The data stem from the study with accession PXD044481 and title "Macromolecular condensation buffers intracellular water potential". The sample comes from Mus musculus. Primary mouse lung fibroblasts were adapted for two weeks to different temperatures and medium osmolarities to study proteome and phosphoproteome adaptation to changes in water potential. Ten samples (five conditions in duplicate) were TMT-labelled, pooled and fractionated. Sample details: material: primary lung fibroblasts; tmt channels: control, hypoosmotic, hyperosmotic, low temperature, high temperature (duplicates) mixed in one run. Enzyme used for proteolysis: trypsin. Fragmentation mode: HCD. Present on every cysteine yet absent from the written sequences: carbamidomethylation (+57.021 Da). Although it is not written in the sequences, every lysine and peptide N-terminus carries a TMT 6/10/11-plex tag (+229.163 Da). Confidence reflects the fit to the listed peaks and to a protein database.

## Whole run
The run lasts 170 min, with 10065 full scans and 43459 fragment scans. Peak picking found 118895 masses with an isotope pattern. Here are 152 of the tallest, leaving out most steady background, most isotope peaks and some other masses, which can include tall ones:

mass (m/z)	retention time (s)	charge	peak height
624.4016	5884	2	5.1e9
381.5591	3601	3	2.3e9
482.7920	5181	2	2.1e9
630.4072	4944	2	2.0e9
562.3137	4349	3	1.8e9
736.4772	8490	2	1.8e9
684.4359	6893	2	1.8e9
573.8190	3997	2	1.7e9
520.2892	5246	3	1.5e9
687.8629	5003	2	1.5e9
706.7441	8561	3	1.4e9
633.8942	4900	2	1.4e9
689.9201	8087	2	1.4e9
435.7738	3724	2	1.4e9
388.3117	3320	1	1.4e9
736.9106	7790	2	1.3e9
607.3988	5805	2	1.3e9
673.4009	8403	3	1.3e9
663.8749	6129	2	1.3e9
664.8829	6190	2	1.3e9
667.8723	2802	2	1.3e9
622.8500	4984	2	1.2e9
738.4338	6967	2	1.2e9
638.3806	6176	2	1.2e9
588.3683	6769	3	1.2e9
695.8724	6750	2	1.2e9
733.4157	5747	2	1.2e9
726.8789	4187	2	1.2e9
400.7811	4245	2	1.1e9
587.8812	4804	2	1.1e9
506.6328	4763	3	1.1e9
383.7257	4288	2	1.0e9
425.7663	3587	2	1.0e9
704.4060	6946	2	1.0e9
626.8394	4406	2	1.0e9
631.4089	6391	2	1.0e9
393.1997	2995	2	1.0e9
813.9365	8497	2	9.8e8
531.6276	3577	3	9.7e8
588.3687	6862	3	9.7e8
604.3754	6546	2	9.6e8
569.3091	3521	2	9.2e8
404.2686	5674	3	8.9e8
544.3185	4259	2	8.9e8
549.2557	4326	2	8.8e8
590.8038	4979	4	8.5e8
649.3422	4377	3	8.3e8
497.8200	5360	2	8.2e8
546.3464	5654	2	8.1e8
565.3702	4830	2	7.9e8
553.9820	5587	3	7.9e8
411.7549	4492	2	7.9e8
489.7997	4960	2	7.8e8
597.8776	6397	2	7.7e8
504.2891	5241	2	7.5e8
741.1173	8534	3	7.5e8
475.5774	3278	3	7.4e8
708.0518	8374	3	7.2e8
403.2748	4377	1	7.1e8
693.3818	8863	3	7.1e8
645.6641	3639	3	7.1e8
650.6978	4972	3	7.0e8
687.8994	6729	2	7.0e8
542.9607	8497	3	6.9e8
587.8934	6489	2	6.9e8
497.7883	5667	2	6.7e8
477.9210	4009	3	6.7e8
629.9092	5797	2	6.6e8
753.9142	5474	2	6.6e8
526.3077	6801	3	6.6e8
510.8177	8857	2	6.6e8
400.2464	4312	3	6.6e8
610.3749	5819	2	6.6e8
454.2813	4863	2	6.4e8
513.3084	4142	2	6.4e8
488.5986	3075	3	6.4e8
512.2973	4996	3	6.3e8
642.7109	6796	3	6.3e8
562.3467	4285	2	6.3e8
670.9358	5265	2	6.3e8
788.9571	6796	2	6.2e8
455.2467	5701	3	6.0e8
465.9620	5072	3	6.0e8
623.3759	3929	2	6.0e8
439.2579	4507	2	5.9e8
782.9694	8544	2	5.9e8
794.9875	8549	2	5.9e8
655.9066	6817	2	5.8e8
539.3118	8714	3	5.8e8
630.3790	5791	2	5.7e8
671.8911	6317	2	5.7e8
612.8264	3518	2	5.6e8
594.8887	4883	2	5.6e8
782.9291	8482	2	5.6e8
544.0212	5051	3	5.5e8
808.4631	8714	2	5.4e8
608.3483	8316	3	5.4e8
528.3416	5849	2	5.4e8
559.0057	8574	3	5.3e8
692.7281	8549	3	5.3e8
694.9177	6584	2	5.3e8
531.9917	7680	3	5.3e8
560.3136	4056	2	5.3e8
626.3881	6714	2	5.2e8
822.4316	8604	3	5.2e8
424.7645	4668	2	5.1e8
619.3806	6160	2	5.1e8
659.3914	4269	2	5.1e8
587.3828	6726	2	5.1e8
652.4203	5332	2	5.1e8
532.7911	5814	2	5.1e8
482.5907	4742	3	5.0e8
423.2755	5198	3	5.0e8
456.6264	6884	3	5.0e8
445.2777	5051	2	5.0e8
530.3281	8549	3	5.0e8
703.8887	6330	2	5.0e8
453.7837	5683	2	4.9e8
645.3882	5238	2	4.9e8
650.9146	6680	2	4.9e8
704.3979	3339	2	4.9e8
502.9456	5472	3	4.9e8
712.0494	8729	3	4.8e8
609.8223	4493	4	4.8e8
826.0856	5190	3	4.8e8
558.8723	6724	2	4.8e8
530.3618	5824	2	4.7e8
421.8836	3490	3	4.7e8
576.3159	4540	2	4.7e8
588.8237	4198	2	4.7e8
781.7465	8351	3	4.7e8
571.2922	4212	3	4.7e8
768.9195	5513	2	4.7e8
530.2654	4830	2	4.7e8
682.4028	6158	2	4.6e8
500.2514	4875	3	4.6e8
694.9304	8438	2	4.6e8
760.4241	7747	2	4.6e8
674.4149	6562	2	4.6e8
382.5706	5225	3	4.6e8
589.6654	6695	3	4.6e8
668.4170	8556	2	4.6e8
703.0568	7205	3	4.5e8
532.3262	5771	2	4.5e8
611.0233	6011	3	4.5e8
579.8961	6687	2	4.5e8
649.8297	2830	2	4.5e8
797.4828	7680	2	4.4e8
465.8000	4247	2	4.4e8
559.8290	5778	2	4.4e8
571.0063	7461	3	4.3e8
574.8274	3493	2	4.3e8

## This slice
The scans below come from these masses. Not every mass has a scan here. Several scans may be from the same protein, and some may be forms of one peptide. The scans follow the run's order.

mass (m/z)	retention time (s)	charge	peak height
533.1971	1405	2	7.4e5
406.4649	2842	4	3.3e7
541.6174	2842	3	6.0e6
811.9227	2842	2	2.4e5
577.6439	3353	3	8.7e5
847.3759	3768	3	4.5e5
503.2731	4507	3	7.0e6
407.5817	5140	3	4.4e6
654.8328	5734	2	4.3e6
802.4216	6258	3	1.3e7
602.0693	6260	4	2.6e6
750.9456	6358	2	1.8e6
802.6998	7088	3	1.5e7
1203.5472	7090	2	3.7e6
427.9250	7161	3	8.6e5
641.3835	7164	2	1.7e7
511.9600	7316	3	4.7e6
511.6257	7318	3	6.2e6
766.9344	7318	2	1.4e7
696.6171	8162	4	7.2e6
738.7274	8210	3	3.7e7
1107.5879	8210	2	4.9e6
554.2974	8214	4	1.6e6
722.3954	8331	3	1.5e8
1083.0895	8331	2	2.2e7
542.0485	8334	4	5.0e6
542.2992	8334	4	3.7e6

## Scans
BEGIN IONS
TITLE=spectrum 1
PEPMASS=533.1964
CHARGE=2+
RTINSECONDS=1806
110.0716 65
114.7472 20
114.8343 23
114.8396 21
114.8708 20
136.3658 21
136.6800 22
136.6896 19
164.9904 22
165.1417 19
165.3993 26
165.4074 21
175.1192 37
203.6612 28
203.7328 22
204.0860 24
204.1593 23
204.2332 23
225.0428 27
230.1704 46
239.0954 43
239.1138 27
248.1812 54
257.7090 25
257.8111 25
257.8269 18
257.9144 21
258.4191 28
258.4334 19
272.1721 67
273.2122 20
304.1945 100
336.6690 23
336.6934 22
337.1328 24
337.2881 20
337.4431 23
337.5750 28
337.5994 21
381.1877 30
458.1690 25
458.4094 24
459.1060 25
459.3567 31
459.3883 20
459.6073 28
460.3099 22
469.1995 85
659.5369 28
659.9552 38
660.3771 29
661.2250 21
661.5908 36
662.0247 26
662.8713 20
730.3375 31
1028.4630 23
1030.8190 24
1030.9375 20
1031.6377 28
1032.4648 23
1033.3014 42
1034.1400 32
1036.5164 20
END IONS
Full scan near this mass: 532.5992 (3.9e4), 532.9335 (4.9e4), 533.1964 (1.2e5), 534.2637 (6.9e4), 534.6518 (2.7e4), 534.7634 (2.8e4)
Peptide matches: unknown

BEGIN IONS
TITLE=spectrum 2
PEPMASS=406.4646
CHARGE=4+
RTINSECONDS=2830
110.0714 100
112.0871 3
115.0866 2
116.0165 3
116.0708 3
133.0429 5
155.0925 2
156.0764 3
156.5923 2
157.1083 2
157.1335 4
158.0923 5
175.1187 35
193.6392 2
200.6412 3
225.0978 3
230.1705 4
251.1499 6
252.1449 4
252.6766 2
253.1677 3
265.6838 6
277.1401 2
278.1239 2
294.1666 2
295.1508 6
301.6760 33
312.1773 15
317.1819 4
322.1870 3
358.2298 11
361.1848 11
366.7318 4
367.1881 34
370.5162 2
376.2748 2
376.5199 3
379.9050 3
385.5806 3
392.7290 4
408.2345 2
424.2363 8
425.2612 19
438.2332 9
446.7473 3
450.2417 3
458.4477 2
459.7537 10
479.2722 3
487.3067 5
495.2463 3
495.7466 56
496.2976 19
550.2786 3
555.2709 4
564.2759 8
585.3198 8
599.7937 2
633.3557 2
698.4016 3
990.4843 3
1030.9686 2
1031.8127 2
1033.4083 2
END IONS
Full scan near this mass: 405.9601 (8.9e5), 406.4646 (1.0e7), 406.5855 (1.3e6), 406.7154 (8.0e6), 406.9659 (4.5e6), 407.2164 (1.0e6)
Peptide matches:
#1 RTDLCDHALHR	very high
From: Protein canopy homolog 2 (Cnpy2, Q9QXT0)
Annotation:
175.12  y1+
312.18  y2+
156.59  y2++
425.26  y3+
496.30  y4+
633.36  y5+
317.18  y5++
193.64  b1++
301.68  b3++
438.23  b5++
990.48  b6+
495.75  b6++
564.28  b7++
376.52  b7+++
599.79  b8++
157.11  y1-H2O+
158.09  y1-NH3+
294.17  y2-H2O+
295.15  y2-NH3+
408.23  y3-NH3+
479.27  y4-NH3+
585.32  b3-NH3+
698.40  b4-NH3+
555.27  b7-H2O++
251.15  int. LH
322.19  int. HAL
110.07  immonium H
112.09  immonium R-NH3
133.04  immonium C(cam)
230.17  intact tag

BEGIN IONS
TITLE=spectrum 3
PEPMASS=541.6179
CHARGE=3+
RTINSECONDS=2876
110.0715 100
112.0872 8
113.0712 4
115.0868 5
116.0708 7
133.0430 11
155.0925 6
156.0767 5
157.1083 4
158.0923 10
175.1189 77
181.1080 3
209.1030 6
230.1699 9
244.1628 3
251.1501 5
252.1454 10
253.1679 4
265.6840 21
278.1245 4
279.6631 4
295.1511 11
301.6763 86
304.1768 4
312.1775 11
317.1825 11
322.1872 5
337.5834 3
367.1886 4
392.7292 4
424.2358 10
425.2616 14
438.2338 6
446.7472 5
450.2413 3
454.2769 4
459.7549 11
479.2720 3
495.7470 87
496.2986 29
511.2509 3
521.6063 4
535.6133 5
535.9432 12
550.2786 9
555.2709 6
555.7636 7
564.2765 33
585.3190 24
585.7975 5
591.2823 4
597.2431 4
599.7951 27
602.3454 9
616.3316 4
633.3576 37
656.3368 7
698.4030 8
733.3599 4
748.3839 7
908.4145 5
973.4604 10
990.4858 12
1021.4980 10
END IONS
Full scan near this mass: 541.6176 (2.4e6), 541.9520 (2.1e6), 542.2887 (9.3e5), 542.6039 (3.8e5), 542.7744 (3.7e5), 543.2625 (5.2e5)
Same neutral mass as scan 2, at another charge. Shared peaks include that scan's b7++, b8++, y1+, y2+, y3+, y4+, y5+ and y5++.
Peptide matches:
#1 RTDLCDHALHR	very high
From: Protein canopy homolog 2 (Cnpy2, Q9QXT0)
Annotation:
175.12  y1+
312.18  y2+
425.26  y3+
496.30  y4+
633.36  y5+
317.18  y5++
748.38  y6+
908.41  y7+
1021.50  y8+
511.25  y8++
244.16  b2++
602.35  b3+
301.68  b3++
438.23  b5++
990.49  b6+
495.75  b6++
564.28  b7++
599.80  b8++
656.34  b9++
157.11  y1-H2O+
158.09  y1-NH3+
295.15  y2-NH3+
479.27  y4-NH3+
616.33  y5-NH3+
585.32  b3-NH3+
698.40  b4-NH3+
973.46  b6-NH3+
555.27  b7-H2O++
555.76  b7-NH3++
591.28  b8-NH3++
535.61  precursor-H2O+++
535.94  precursor-NH3+++
181.11  int. HA-CO
209.10  int. HA
251.15  int. LH
322.19  int. HAL
110.07  immonium H
112.09  immonium R-NH3
133.04  immonium C(cam)
230.17  intact tag

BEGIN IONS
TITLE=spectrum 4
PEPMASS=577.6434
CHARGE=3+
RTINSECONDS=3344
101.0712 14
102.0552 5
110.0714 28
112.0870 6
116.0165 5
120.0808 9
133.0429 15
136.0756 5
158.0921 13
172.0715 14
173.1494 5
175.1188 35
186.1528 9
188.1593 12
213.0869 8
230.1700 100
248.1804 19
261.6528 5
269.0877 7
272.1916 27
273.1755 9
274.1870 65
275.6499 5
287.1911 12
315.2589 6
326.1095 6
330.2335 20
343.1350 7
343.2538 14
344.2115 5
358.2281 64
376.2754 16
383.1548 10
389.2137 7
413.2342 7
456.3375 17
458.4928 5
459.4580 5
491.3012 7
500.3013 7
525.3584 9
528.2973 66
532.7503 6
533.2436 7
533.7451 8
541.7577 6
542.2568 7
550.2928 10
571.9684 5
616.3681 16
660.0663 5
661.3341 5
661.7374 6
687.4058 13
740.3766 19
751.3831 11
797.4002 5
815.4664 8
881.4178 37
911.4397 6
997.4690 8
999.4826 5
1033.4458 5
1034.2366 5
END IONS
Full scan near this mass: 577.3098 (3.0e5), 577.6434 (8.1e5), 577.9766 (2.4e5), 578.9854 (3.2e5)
Peptide matches: not identified

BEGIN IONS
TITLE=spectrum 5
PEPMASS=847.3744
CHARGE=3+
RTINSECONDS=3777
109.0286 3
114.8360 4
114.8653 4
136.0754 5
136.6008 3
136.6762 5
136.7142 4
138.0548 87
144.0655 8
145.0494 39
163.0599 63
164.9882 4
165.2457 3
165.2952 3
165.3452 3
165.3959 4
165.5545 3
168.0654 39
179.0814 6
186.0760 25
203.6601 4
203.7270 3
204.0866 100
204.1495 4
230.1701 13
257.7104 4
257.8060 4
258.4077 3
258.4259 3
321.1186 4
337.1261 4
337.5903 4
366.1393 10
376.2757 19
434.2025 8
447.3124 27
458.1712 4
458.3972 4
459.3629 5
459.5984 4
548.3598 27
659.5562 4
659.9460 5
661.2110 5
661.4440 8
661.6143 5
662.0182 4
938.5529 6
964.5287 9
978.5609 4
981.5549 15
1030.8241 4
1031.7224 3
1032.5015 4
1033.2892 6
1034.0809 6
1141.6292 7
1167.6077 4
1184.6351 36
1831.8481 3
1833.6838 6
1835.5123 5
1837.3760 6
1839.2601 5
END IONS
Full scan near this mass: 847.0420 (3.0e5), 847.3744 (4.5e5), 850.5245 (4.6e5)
Peptide matches: none found

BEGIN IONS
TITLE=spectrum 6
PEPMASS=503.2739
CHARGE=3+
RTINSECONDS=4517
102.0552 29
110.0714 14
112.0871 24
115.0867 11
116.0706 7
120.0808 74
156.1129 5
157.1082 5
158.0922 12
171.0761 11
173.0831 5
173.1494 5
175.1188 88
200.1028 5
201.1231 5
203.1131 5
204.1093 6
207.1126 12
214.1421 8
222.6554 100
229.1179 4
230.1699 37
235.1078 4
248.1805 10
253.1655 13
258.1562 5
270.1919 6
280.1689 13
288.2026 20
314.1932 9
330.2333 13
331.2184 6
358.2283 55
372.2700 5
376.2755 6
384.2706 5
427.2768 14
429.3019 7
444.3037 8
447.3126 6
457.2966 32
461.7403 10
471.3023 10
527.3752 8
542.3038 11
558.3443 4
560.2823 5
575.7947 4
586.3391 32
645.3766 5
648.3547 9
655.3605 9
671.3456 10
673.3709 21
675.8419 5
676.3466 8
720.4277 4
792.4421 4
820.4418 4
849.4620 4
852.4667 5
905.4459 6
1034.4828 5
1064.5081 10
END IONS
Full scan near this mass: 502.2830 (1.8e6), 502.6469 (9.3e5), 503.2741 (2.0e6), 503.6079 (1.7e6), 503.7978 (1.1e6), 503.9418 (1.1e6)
Peptide matches:
#1 QVESFEDLRR	very high
From: THO complex subunit 2 (Thoc2, B1AZI6)
Annotation:
175.12  y1+
331.22  y2+
444.30  y3+
222.66  y3++
280.17  y4++
461.74  y7++
575.79  y9++
358.23  b1+
457.30  b2+
586.34  b3+
673.37  b4+
820.44  b5+
1064.51  b7+
157.11  y1-H2O+
158.09  y1-NH3+
314.19  y2-NH3+
427.28  y3-NH3+
214.14  y3-NH3++
542.30  y4-NH3+
671.35  y5-NH3+
905.45  y7-NH3+
1034.48  y8-NH3+
655.36  b4-H2O+
330.23  a1+
429.30  a2+
558.34  a3+
645.38  a4+
792.44  a5+
201.12  int. VE-CO
207.11  int. SF-CO
229.12  int. VE
235.11  int. SF
270.19  int. LR
102.06  immonium E
112.09  immonium R-NH3
120.08  immonium F
230.17  intact tag

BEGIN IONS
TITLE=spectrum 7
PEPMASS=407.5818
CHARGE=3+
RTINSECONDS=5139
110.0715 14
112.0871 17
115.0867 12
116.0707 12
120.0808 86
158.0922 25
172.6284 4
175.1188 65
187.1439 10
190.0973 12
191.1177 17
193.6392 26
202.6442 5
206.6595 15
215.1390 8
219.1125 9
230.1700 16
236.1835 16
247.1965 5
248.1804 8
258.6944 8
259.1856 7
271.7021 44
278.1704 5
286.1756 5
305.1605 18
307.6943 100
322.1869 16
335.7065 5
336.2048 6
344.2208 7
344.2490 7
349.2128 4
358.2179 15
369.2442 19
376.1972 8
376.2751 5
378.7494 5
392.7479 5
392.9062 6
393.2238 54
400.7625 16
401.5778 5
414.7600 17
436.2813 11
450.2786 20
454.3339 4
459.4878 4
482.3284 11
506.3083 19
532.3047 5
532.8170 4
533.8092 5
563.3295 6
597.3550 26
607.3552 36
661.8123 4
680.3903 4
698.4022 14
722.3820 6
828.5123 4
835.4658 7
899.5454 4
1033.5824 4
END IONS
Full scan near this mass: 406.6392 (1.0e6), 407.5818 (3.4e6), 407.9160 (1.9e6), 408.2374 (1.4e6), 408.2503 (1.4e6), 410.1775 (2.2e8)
Peptide matches:
#1 RLDTLAFR	very high
From: Round spermatid basic protein 1-like (Rsbn1l, D3Z0K6)
Annotation:
175.12  y1+
322.19  y2+
393.22  y3+
506.31  y4+
607.36  y5+
722.38  y6+
835.47  y7+
193.64  b1++
307.69  b3++
358.22  b4++
828.51  b5+
414.76  b5++
899.55  b6+
450.28  b6++
158.09  y1-NH3+
305.16  y2-NH3+
376.20  y3-NH3+
482.33  b2-NH3+
597.36  b3-NH3+
698.40  b4-NH3+
349.21  b4-H2O++
401.58  precursor-H2O+++
187.14  int. TL-CO
191.12  int. AF-CO
215.14  int. TL
219.11  int. AF
286.18  int. TLA
112.09  immonium R-NH3
120.08  immonium F
230.17  intact tag

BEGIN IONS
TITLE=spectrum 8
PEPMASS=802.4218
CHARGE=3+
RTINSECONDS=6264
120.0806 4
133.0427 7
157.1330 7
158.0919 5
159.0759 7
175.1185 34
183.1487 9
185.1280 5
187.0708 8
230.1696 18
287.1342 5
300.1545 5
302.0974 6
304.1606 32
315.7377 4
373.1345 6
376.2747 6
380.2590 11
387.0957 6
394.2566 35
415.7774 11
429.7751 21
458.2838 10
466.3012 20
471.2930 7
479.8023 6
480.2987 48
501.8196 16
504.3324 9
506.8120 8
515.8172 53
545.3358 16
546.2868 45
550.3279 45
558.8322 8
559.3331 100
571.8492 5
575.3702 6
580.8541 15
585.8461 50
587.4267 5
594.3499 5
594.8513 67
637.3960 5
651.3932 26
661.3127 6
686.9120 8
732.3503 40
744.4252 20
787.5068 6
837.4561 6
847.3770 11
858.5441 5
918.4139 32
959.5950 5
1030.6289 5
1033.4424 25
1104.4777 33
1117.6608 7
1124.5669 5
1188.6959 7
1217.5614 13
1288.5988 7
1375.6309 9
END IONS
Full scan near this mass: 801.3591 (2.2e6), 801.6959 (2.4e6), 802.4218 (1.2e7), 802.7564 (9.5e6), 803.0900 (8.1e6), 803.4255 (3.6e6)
Peptide matches:
#1 KAEATASALADADADLEER	very high
From: Charged multivesicular body protein 2a (Chmp2a, Q9DB34)
Annotation:
175.12  y1+
304.16  y2+
546.29  y4+
661.31  y5+
732.35  y6+
847.38  y7+
918.41  y8+
1033.44  y9+
1104.48  y10+
1217.56  y11+
1288.60  y12+
1375.63  y13+
587.43  b1+
787.51  b3+
394.26  b3++
858.54  b4+
429.78  b4++
959.60  b5+
480.30  b5++
1030.63  b6+
515.82  b6++
1117.66  b7+
559.33  b7++
1188.70  b8+
594.85  b8++
651.39  b9++
686.91  b10++
744.43  b11++
837.46  b13++
158.09  y1-NH3+
287.13  y2-NH3+
471.29  b5-H2O++
506.81  b6-H2O++
550.33  b7-H2O++
585.85  b8-H2O++
157.13  int. AL-CO
159.08  int. AS
185.13  int. AL
187.07  int. AD
300.15  int. LAD
302.10  int. DAD
373.13  int. ADAD
230.17  intact tag

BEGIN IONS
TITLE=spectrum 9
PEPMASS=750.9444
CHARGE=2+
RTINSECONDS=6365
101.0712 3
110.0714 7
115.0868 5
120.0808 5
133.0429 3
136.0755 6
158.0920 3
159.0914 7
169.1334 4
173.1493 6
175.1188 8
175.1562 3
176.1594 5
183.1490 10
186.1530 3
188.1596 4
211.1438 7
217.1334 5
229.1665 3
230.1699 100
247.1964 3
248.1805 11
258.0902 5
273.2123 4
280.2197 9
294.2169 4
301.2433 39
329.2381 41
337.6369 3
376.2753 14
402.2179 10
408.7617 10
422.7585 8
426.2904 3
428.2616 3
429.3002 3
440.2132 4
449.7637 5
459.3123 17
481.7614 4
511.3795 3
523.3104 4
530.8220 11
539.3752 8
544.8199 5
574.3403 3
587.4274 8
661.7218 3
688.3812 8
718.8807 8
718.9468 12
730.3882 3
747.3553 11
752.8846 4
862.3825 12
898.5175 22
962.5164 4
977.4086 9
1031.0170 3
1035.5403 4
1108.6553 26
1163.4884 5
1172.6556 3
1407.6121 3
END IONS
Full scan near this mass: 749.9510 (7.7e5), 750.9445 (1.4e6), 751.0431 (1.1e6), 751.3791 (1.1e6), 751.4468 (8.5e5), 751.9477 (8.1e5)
Peptide matches:
#1 VPLPINDM[+15.9949]K	high
From: Epsilon-sarcoglycan (Sgce, O70258)
Annotation:
376.28  y1+
523.31  y2+
962.52  y6+
481.76  y6++
1172.66  y8+
329.24  b1+
426.29  b2+
539.38  b3+
459.31  y2-CH4SO+
574.34  y3-CH4SO+
688.38  y4-CH4SO+
898.52  y6-CH4SO+
449.76  y6-CH4SO++
1108.66  y8-CH4SO+
301.24  a1+
511.38  a3+
718.95  precursor-CH4SO++
440.21  int. PIND
230.17  intact tag

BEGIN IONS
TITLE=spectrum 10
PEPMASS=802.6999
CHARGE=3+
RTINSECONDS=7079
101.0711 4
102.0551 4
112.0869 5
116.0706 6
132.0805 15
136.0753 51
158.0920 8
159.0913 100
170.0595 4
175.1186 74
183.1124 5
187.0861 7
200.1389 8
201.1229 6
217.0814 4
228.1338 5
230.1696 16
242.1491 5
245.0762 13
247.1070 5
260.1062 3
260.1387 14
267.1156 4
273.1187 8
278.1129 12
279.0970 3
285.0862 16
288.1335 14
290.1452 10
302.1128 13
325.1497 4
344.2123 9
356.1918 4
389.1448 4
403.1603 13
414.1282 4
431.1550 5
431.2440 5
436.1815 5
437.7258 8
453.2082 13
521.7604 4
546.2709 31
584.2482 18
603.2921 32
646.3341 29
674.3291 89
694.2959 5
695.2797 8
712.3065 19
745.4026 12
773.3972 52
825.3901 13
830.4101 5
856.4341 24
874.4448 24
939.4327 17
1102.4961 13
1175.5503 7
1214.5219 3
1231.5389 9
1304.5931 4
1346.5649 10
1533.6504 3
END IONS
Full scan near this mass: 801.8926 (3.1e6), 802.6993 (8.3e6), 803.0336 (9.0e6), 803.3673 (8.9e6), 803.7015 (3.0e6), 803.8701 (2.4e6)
Peptide matches:
#1 NSDGAVTWDEYNIQMYDR	very high
From: Reticulocalbin-2 (Rcn2, Q8BP92)
Annotation:
175.12  y1+
290.15  y2+
453.21  y3+
584.25  y4+
712.31  y5+
825.39  y6+
939.43  y7+
1102.50  y8+
1231.54  y9+
1346.56  y10+
344.21  b1+
431.24  b2+
546.27  b3+
603.29  b4+
674.33  b5+
773.40  b6+
874.44  b7+
1175.55  b9+
1304.59  b10+
158.09  y1-NH3+
273.12  y2-NH3+
436.18  y3-NH3+
694.30  y5-H2O+
695.28  y5-NH3+
1214.52  y9-NH3+
856.43  b7-H2O+
646.33  a5+
745.40  a6+
183.11  int. VT-H2O
200.14  int. NI-CO
201.12  int. VT
217.08  int. DE-CO
228.13  int. NI
242.15  int. IQ
245.08  int. DE
260.11  int. QM
260.14  int. TW-CO
278.11  int. YN
279.10  int. YD
288.13  int. TW
302.11  int. WD
356.19  int. NIQ
403.16  int. TWD
431.16  int. WDE
101.07  immonium Q
102.06  immonium E
112.09  immonium R-NH3
136.08  immonium Y
159.09  immonium W
230.17  intact tag

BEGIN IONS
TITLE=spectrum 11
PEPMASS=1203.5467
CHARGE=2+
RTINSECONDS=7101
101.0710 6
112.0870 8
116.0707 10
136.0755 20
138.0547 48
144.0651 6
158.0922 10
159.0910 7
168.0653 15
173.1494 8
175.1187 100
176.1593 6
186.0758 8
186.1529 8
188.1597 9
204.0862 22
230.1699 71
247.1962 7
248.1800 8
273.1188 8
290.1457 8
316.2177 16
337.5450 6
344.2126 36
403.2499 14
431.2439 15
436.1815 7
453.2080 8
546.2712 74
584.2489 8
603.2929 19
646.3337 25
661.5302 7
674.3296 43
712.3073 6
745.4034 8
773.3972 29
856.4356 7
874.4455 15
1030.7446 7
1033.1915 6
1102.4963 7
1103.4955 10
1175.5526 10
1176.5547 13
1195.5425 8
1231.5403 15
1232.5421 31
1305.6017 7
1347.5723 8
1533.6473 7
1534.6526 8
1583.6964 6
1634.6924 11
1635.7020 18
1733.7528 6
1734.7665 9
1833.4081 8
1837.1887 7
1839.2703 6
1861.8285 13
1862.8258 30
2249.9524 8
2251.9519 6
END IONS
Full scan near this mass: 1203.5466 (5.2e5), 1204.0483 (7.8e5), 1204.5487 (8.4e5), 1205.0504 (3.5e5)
Same neutral mass as scan 10, in a different charge state and at about the same time. The peaks in common include scan 10's b9+, y1+, y2+, y3+, y4+, y5+, y8+ and y9+.
Peptide matches:
#1 NSDGAVTWDEYNIQMYDR	very high
From: Reticulocalbin-2 (Rcn2, Q8BP92)
Annotation:
175.12  y1+
290.15  y2+
453.21  y3+
584.25  y4+
712.31  y5+
1102.50  y8+
1231.54  y9+
344.21  b1+
431.24  b2+
546.27  b3+
603.29  b4+
674.33  b5+
773.40  b6+
874.45  b7+
1175.55  b9+
158.09  y1-NH3+
273.12  y2-NH3+
436.18  y3-NH3+
856.44  b7-H2O+
316.22  a1+
403.25  a2+
646.33  a5+
745.40  a6+
101.07  immonium Q
112.09  immonium R-NH3
136.08  immonium Y
159.09  immonium W
230.17  intact tag
1176.55  b9+ isotope

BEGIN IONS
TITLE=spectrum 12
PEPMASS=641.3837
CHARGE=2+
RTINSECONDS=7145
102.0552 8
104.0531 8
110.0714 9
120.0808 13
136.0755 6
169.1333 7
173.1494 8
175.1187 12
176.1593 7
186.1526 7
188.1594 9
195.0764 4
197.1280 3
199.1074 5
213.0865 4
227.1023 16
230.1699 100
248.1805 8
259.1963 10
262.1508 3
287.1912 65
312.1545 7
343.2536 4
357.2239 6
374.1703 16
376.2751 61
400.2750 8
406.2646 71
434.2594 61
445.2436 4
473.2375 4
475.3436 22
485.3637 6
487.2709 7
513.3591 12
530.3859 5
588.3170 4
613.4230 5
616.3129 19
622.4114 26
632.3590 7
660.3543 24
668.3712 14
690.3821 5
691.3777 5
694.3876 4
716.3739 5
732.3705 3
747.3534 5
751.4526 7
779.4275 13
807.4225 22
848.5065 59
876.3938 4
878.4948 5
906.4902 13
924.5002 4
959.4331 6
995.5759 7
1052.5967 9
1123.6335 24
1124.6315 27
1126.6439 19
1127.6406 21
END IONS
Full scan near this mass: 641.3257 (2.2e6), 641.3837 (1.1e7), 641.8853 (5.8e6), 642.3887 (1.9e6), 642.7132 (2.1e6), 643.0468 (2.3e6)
Peptide matches:
#1 GFPEFVK	very high
From: Sucrase-isomaltase, intestinal (Mgam, A0A571BF69)
Annotation:
376.28  y1+
475.34  y2+
622.41  y3+
751.45  y4+
848.51  y5+
995.58  y6+
287.19  b1+
434.26  b2+
660.35  b4+
807.42  b5+
906.49  b6+
259.20  a1+
406.26  a2+
632.36  a4+
779.43  a5+
878.49  a6+
199.11  int. PE-CO
227.10  int. PE
374.17  int. FPE
473.24  int. PEFV
102.06  immonium E
120.08  immonium F
230.17  intact tag

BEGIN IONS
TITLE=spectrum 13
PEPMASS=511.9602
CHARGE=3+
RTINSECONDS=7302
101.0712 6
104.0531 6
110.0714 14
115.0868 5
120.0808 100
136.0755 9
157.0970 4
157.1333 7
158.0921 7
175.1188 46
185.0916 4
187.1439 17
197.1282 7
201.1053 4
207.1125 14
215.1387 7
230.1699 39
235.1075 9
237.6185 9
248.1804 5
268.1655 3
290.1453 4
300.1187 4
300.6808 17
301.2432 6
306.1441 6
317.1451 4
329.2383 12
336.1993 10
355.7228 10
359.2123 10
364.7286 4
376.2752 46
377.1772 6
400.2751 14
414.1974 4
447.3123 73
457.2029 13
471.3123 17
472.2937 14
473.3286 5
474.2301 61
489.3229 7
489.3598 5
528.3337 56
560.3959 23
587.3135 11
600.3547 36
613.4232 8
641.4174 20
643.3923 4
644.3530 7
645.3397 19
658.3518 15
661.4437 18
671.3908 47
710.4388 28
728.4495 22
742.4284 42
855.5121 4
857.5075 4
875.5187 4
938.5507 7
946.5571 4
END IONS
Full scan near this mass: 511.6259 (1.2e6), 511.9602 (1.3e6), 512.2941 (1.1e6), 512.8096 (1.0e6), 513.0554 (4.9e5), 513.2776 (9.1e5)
Peptide matches:
#1 VAAGISFAIPSDR picked at isotope +1	very high
From: Serine protease HTRA3 (Htra3, Q9D236)
Annotation:
175.12  y1+
290.15  y2+
377.18  y3+
474.23  y4+
237.62  y4++
587.31  y5+
658.35  y6+
329.24  b1+
400.28  b2+
471.31  b3+
528.33  b4+
641.42  b5+
728.45  b6+
875.52  b7+
946.56  b8+
158.09  y1-NH3+
457.20  y4-NH3+
710.44  b6-H2O+
857.51  b7-H2O+
301.24  a1+
613.42  a5+
157.10  int. PS-CO
185.09  int. PS
207.11  int. SF-CO
235.11  int. SF
300.12  int. PSD
306.14  int. SFA
120.08  immonium F
230.17  intact tag

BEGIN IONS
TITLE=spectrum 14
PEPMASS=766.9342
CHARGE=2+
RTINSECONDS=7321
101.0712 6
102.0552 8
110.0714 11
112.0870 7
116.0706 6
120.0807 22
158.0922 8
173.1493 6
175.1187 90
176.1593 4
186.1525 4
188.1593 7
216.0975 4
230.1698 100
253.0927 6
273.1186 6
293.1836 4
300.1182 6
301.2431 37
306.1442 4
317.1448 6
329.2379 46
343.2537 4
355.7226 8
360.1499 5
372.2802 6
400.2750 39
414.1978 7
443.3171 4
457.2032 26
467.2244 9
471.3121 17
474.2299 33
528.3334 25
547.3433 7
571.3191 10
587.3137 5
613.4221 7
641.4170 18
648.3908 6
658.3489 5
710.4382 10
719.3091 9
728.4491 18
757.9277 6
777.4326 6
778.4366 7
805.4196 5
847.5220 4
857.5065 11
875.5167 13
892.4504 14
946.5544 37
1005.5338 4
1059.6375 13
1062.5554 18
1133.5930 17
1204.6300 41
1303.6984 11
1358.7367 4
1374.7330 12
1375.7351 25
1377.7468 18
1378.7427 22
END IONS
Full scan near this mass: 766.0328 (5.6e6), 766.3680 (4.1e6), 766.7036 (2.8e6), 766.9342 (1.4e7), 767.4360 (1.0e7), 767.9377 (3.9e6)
Peptide matches:
#1 VAAGISFAIPSDR	very high
From: Serine protease HTRA3 (Htra3, Q9D236)
Annotation:
175.12  y1+
474.23  y4+
587.31  y5+
658.35  y6+
805.42  y7+
892.45  y8+
1005.53  y9+
1062.56  y10+
1133.59  y11+
1204.63  y12+
329.24  b1+
400.28  b2+
471.31  b3+
528.33  b4+
641.42  b5+
728.45  b6+
875.52  b7+
946.55  b8+
1059.64  b9+
158.09  y1-NH3+
273.12  y2-NH3+
360.15  y3-NH3+
457.20  y4-NH3+
710.44  b6-H2O+
857.51  b7-H2O+
301.24  a1+
372.28  a2+
443.32  a3+
613.42  a5+
847.52  a7+
757.93  precursor-H2O++
300.12  int. PSD
306.14  int. SFA
112.09  immonium R-NH3
120.08  immonium F
230.17  intact tag
Apparently also in the isolation window: LGFTESQIDEIDHDYER (3+, m/z 766.03): y3+ 467.22, b3+ 547.34, b4+ 648.39, y5+ 719.31, b5+ 777.43

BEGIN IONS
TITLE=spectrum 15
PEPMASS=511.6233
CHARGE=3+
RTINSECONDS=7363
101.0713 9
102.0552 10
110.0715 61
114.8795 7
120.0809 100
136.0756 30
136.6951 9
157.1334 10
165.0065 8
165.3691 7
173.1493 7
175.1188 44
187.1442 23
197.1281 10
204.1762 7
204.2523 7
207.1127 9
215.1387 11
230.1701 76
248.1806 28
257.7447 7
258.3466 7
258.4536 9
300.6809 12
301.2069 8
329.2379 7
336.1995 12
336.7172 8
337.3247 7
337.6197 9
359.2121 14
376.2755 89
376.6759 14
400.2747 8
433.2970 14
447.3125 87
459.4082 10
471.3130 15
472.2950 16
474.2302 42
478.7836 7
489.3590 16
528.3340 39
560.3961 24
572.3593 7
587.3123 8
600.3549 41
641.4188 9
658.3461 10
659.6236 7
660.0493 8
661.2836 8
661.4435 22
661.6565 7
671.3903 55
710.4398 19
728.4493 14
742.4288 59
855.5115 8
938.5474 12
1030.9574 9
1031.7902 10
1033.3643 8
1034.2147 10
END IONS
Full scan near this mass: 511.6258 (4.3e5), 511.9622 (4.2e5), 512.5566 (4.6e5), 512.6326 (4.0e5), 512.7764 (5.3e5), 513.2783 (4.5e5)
The same neutral mass as scan 14, in a different charge state. Shared peaks include scan 14's b3+, b4+, b5+, b6+, y1+, y4+, y5+ and y6+.
Peptide matches:
#1 VAAGISFAIPSDR	very high
From: Serine protease HTRA3 (Htra3, Q9D236)
Annotation:
175.12  y1+
474.23  y4+
587.31  y5+
658.35  y6+
329.24  b1+
400.27  b2+
471.31  b3+
528.33  b4+
641.42  b5+
728.45  b6+
710.44  b6-H2O+
120.08  immonium F
230.17  intact tag

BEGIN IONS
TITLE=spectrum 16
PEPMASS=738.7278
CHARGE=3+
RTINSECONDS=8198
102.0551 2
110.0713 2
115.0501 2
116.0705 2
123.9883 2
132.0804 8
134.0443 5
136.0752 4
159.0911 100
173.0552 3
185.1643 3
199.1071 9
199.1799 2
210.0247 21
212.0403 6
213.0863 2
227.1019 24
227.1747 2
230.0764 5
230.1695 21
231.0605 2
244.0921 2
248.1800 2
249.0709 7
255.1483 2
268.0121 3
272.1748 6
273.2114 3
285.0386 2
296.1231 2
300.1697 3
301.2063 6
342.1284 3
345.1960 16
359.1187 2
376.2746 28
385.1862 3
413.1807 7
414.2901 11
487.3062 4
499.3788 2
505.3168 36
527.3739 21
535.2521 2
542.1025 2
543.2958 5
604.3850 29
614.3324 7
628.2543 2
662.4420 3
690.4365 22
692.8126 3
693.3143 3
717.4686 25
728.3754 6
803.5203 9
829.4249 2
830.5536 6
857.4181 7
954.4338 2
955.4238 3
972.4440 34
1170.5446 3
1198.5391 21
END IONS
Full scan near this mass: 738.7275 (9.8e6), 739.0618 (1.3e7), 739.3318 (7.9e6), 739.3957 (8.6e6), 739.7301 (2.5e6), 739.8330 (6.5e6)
Peptide matches:
#1 DPTANEDPEWILVEK	very high
From: Reticulocalbin-2 (Rcn2, Q8BP92)
Annotation:
376.27  y1+
505.32  y2+
604.39  y3+
717.47  y4+
830.55  y5+
345.20  b1+
543.30  b3+
614.33  b4+
728.38  b5+
857.42  b6+
972.44  b7+
1198.54  b9+
487.31  y2-H2O+
954.43  b7-H2O+
955.42  b7-NH3+
829.42  a6+
1170.54  a9+
199.11  int. PT
199.18  int. IL-CO
213.09  int. DP
227.10  int. PE
227.17  int. IL
244.09  int. NE
272.17  int. WI-CO
300.17  int. WI
342.13  int. EDP
359.12  int. NED
413.18  int. PEW
628.25  int. PTANED
102.06  immonium E
159.09  immonium W
230.17  intact tag

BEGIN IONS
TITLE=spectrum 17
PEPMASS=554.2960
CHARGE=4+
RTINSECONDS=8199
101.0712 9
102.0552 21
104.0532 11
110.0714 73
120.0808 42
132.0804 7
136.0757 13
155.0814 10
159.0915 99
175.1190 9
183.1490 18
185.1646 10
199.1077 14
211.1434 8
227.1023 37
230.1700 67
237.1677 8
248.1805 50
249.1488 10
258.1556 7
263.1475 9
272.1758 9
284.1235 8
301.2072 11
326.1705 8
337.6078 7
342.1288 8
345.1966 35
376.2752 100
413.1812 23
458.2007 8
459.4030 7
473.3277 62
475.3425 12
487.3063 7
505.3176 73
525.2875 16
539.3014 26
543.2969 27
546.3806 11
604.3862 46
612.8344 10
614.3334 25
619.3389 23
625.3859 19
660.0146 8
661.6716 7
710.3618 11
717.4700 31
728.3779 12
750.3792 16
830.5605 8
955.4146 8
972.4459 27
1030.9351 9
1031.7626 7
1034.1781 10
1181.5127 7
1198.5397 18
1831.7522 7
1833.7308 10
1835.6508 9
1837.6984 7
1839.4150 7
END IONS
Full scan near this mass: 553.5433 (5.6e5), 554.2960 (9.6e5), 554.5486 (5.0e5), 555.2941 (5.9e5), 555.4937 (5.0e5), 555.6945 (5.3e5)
Same neutral mass as scan 16, in a different charge state and at about the same time. Shared peaks include that scan's b5+, b7+, b9+, y1+, y2+, y3+, y4+ and y5+.
Peptide matches:
#1 DPTANEDPEWILVEK	very high
From: Reticulocalbin-2 (Rcn2, Q8BP92)
Annotation:
376.28  y1+
505.32  y2+
604.39  y3+
717.47  y4+
830.56  y5+
345.20  b1+
543.30  b3+
614.33  b4+
728.38  b5+
972.45  b7+
1198.54  b9+
487.31  y2-H2O+
525.29  b3-H2O+
710.36  b5-H2O+
955.41  b7-NH3+
1181.51  b9-NH3+
199.11  int. PT
227.10  int. PE
342.13  int. EDP
413.18  int. PEW
102.06  immonium E
159.09  immonium W
230.17  intact tag

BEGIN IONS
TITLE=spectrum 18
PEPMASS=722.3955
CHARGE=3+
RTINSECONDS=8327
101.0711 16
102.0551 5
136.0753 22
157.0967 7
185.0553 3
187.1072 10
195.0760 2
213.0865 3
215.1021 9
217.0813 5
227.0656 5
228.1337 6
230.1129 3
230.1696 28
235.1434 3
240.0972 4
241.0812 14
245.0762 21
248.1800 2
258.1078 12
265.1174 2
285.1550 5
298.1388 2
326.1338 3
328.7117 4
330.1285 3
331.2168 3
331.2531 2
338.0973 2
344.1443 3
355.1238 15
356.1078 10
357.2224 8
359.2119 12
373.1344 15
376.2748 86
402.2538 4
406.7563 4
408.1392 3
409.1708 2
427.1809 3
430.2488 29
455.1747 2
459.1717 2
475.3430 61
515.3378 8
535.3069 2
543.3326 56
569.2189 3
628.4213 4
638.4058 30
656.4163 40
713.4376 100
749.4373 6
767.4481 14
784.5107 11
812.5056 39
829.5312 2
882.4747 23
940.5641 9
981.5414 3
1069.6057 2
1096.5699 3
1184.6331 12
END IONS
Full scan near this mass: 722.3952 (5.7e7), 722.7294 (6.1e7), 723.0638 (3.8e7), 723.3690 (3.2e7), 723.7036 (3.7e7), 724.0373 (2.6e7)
Peptide matches:
#1 EALLGVQEDVDEYVK	very high
From: Reticulocalbin-2 (Rcn2, Q8BP92)
Annotation:
376.27  y1+
475.34  y2+
638.41  y3+
767.45  y4+
882.47  y5+
981.54  y6+
1096.57  y7+
359.21  b1+
430.25  b2+
543.33  b3+
656.42  b4+
713.44  b5+
812.51  b6+
940.56  b7+
1069.61  b8+
1184.63  b9+
749.44  y4-H2O+
331.22  a1+
402.25  a2+
515.34  a3+
628.42  a4+
784.51  a6+
157.10  int. GV
187.11  int. DV-CO
215.10  int. DV
217.08  int. ED-CO
227.07  int. ED-H2O
228.13  int. VQ
230.11  int. QE-CO
240.10  int. QE-H2O
245.08  int. ED
258.11  int. QE
285.16  int. GVQ
326.13  int. EDV-H2O
330.13  int. DVD
344.14  int. EDV
355.12  int. QED-H2O
373.13  int. QED
408.14  int. DEY
459.17  int. EDVD
101.07  immonium Q
102.06  immonium E
136.08  immonium Y
230.17  intact tag

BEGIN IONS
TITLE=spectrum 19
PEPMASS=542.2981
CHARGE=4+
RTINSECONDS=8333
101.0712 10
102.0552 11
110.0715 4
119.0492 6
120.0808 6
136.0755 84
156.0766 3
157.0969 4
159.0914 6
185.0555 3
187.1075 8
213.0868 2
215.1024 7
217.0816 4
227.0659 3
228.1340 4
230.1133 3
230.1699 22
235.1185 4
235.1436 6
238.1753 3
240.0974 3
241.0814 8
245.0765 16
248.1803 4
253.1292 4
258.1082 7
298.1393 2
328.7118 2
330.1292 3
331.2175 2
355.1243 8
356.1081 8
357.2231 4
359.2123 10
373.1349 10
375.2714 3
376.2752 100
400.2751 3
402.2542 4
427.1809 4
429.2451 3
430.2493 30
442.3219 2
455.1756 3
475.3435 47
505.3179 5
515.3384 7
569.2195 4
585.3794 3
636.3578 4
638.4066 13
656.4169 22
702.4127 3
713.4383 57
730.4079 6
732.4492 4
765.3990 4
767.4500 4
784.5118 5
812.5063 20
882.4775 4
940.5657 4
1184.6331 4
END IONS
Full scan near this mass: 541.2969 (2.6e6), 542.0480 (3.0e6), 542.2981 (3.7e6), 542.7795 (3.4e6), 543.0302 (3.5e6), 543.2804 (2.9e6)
Peptide matches:
#1 EALLGVQEDVDEYVK picked at isotope +1	very high
From: Reticulocalbin-2 (Rcn2, Q8BP92)
Annotation:
376.28  y1+
475.34  y2+
238.18  y2++
638.41  y3+
767.45  y4+
882.48  y5+
359.21  b1+
430.25  b2+
656.42  b4+
713.44  b5+
812.51  b6+
940.57  b7+
1184.63  b9+
331.22  a1+
402.25  a2+
515.34  a3+
784.51  a6+
157.10  int. GV
187.11  int. DV-CO
215.10  int. DV
217.08  int. ED-CO
227.07  int. ED-H2O
228.13  int. VQ
230.11  int. QE-CO
240.10  int. QE-H2O
245.08  int. ED
258.11  int. QE
330.13  int. DVD
355.12  int. QED-H2O
373.13  int. QED
101.07  immonium Q
102.06  immonium E
136.08  immonium Y
230.17  intact tag

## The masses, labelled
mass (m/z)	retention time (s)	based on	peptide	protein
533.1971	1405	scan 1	unassigned	-
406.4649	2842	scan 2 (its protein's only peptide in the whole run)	RTDLCDHALHR	Cnpy2 (rests on one peptide)
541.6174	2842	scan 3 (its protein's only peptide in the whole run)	RTDLCDHALHR	Cnpy2 (rests on one peptide)
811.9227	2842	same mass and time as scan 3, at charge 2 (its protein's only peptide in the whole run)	RTDLCDHALHR	Cnpy2 (rests on one peptide)
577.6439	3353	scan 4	unassigned	-
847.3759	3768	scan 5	unassigned	-
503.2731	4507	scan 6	QVESFEDLRR	Thoc2
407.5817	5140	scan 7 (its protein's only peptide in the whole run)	RLDTLAFR	Rsbn1l (rests on one peptide)
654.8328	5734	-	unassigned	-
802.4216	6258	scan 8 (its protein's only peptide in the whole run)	KAEATASALADADADLEER	Chmp2a (rests on one peptide)
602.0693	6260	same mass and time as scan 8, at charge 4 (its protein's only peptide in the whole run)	KAEATASALADADADLEER	Chmp2a (rests on one peptide)
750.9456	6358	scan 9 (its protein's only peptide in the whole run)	VPLPINDM[+15.9949]K	Sgce (rests on one peptide)
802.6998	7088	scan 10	NSDGAVTWDEYNIQMYDR	Rcn2
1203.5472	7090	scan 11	NSDGAVTWDEYNIQMYDR	Rcn2
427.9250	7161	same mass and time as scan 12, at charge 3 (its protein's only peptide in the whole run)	GFPEFVK	Mgam (rests on one peptide)
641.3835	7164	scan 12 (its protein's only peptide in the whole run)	GFPEFVK	Mgam (rests on one peptide)
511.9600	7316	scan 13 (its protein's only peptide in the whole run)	VAAGISFAIPSDR picked at isotope +1	Htra3 (rests on one peptide)
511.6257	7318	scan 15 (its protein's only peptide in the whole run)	VAAGISFAIPSDR	Htra3 (rests on one peptide)
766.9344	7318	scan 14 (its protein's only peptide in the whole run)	VAAGISFAIPSDR	Htra3 (rests on one peptide)
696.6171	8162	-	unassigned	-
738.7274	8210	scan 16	DPTANEDPEWILVEK	Rcn2
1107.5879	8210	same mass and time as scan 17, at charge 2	DPTANEDPEWILVEK	Rcn2
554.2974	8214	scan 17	DPTANEDPEWILVEK	Rcn2
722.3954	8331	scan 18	EALLGVQEDVDEYVK	Rcn2
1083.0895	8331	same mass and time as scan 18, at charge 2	EALLGVQEDVDEYVK	Rcn2
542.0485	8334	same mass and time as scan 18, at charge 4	EALLGVQEDVDEYVK	Rcn2
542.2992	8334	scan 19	EALLGVQEDVDEYVK picked at isotope +1	Rcn2

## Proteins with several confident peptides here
- Scans 10, 11, 16, 17, 18 and 19: 3 peptides of Reticulocalbin-2 (Rcn2, Q8BP92). These scans cover residues 45-59, 115-132 and 221-235 of its 320 residues.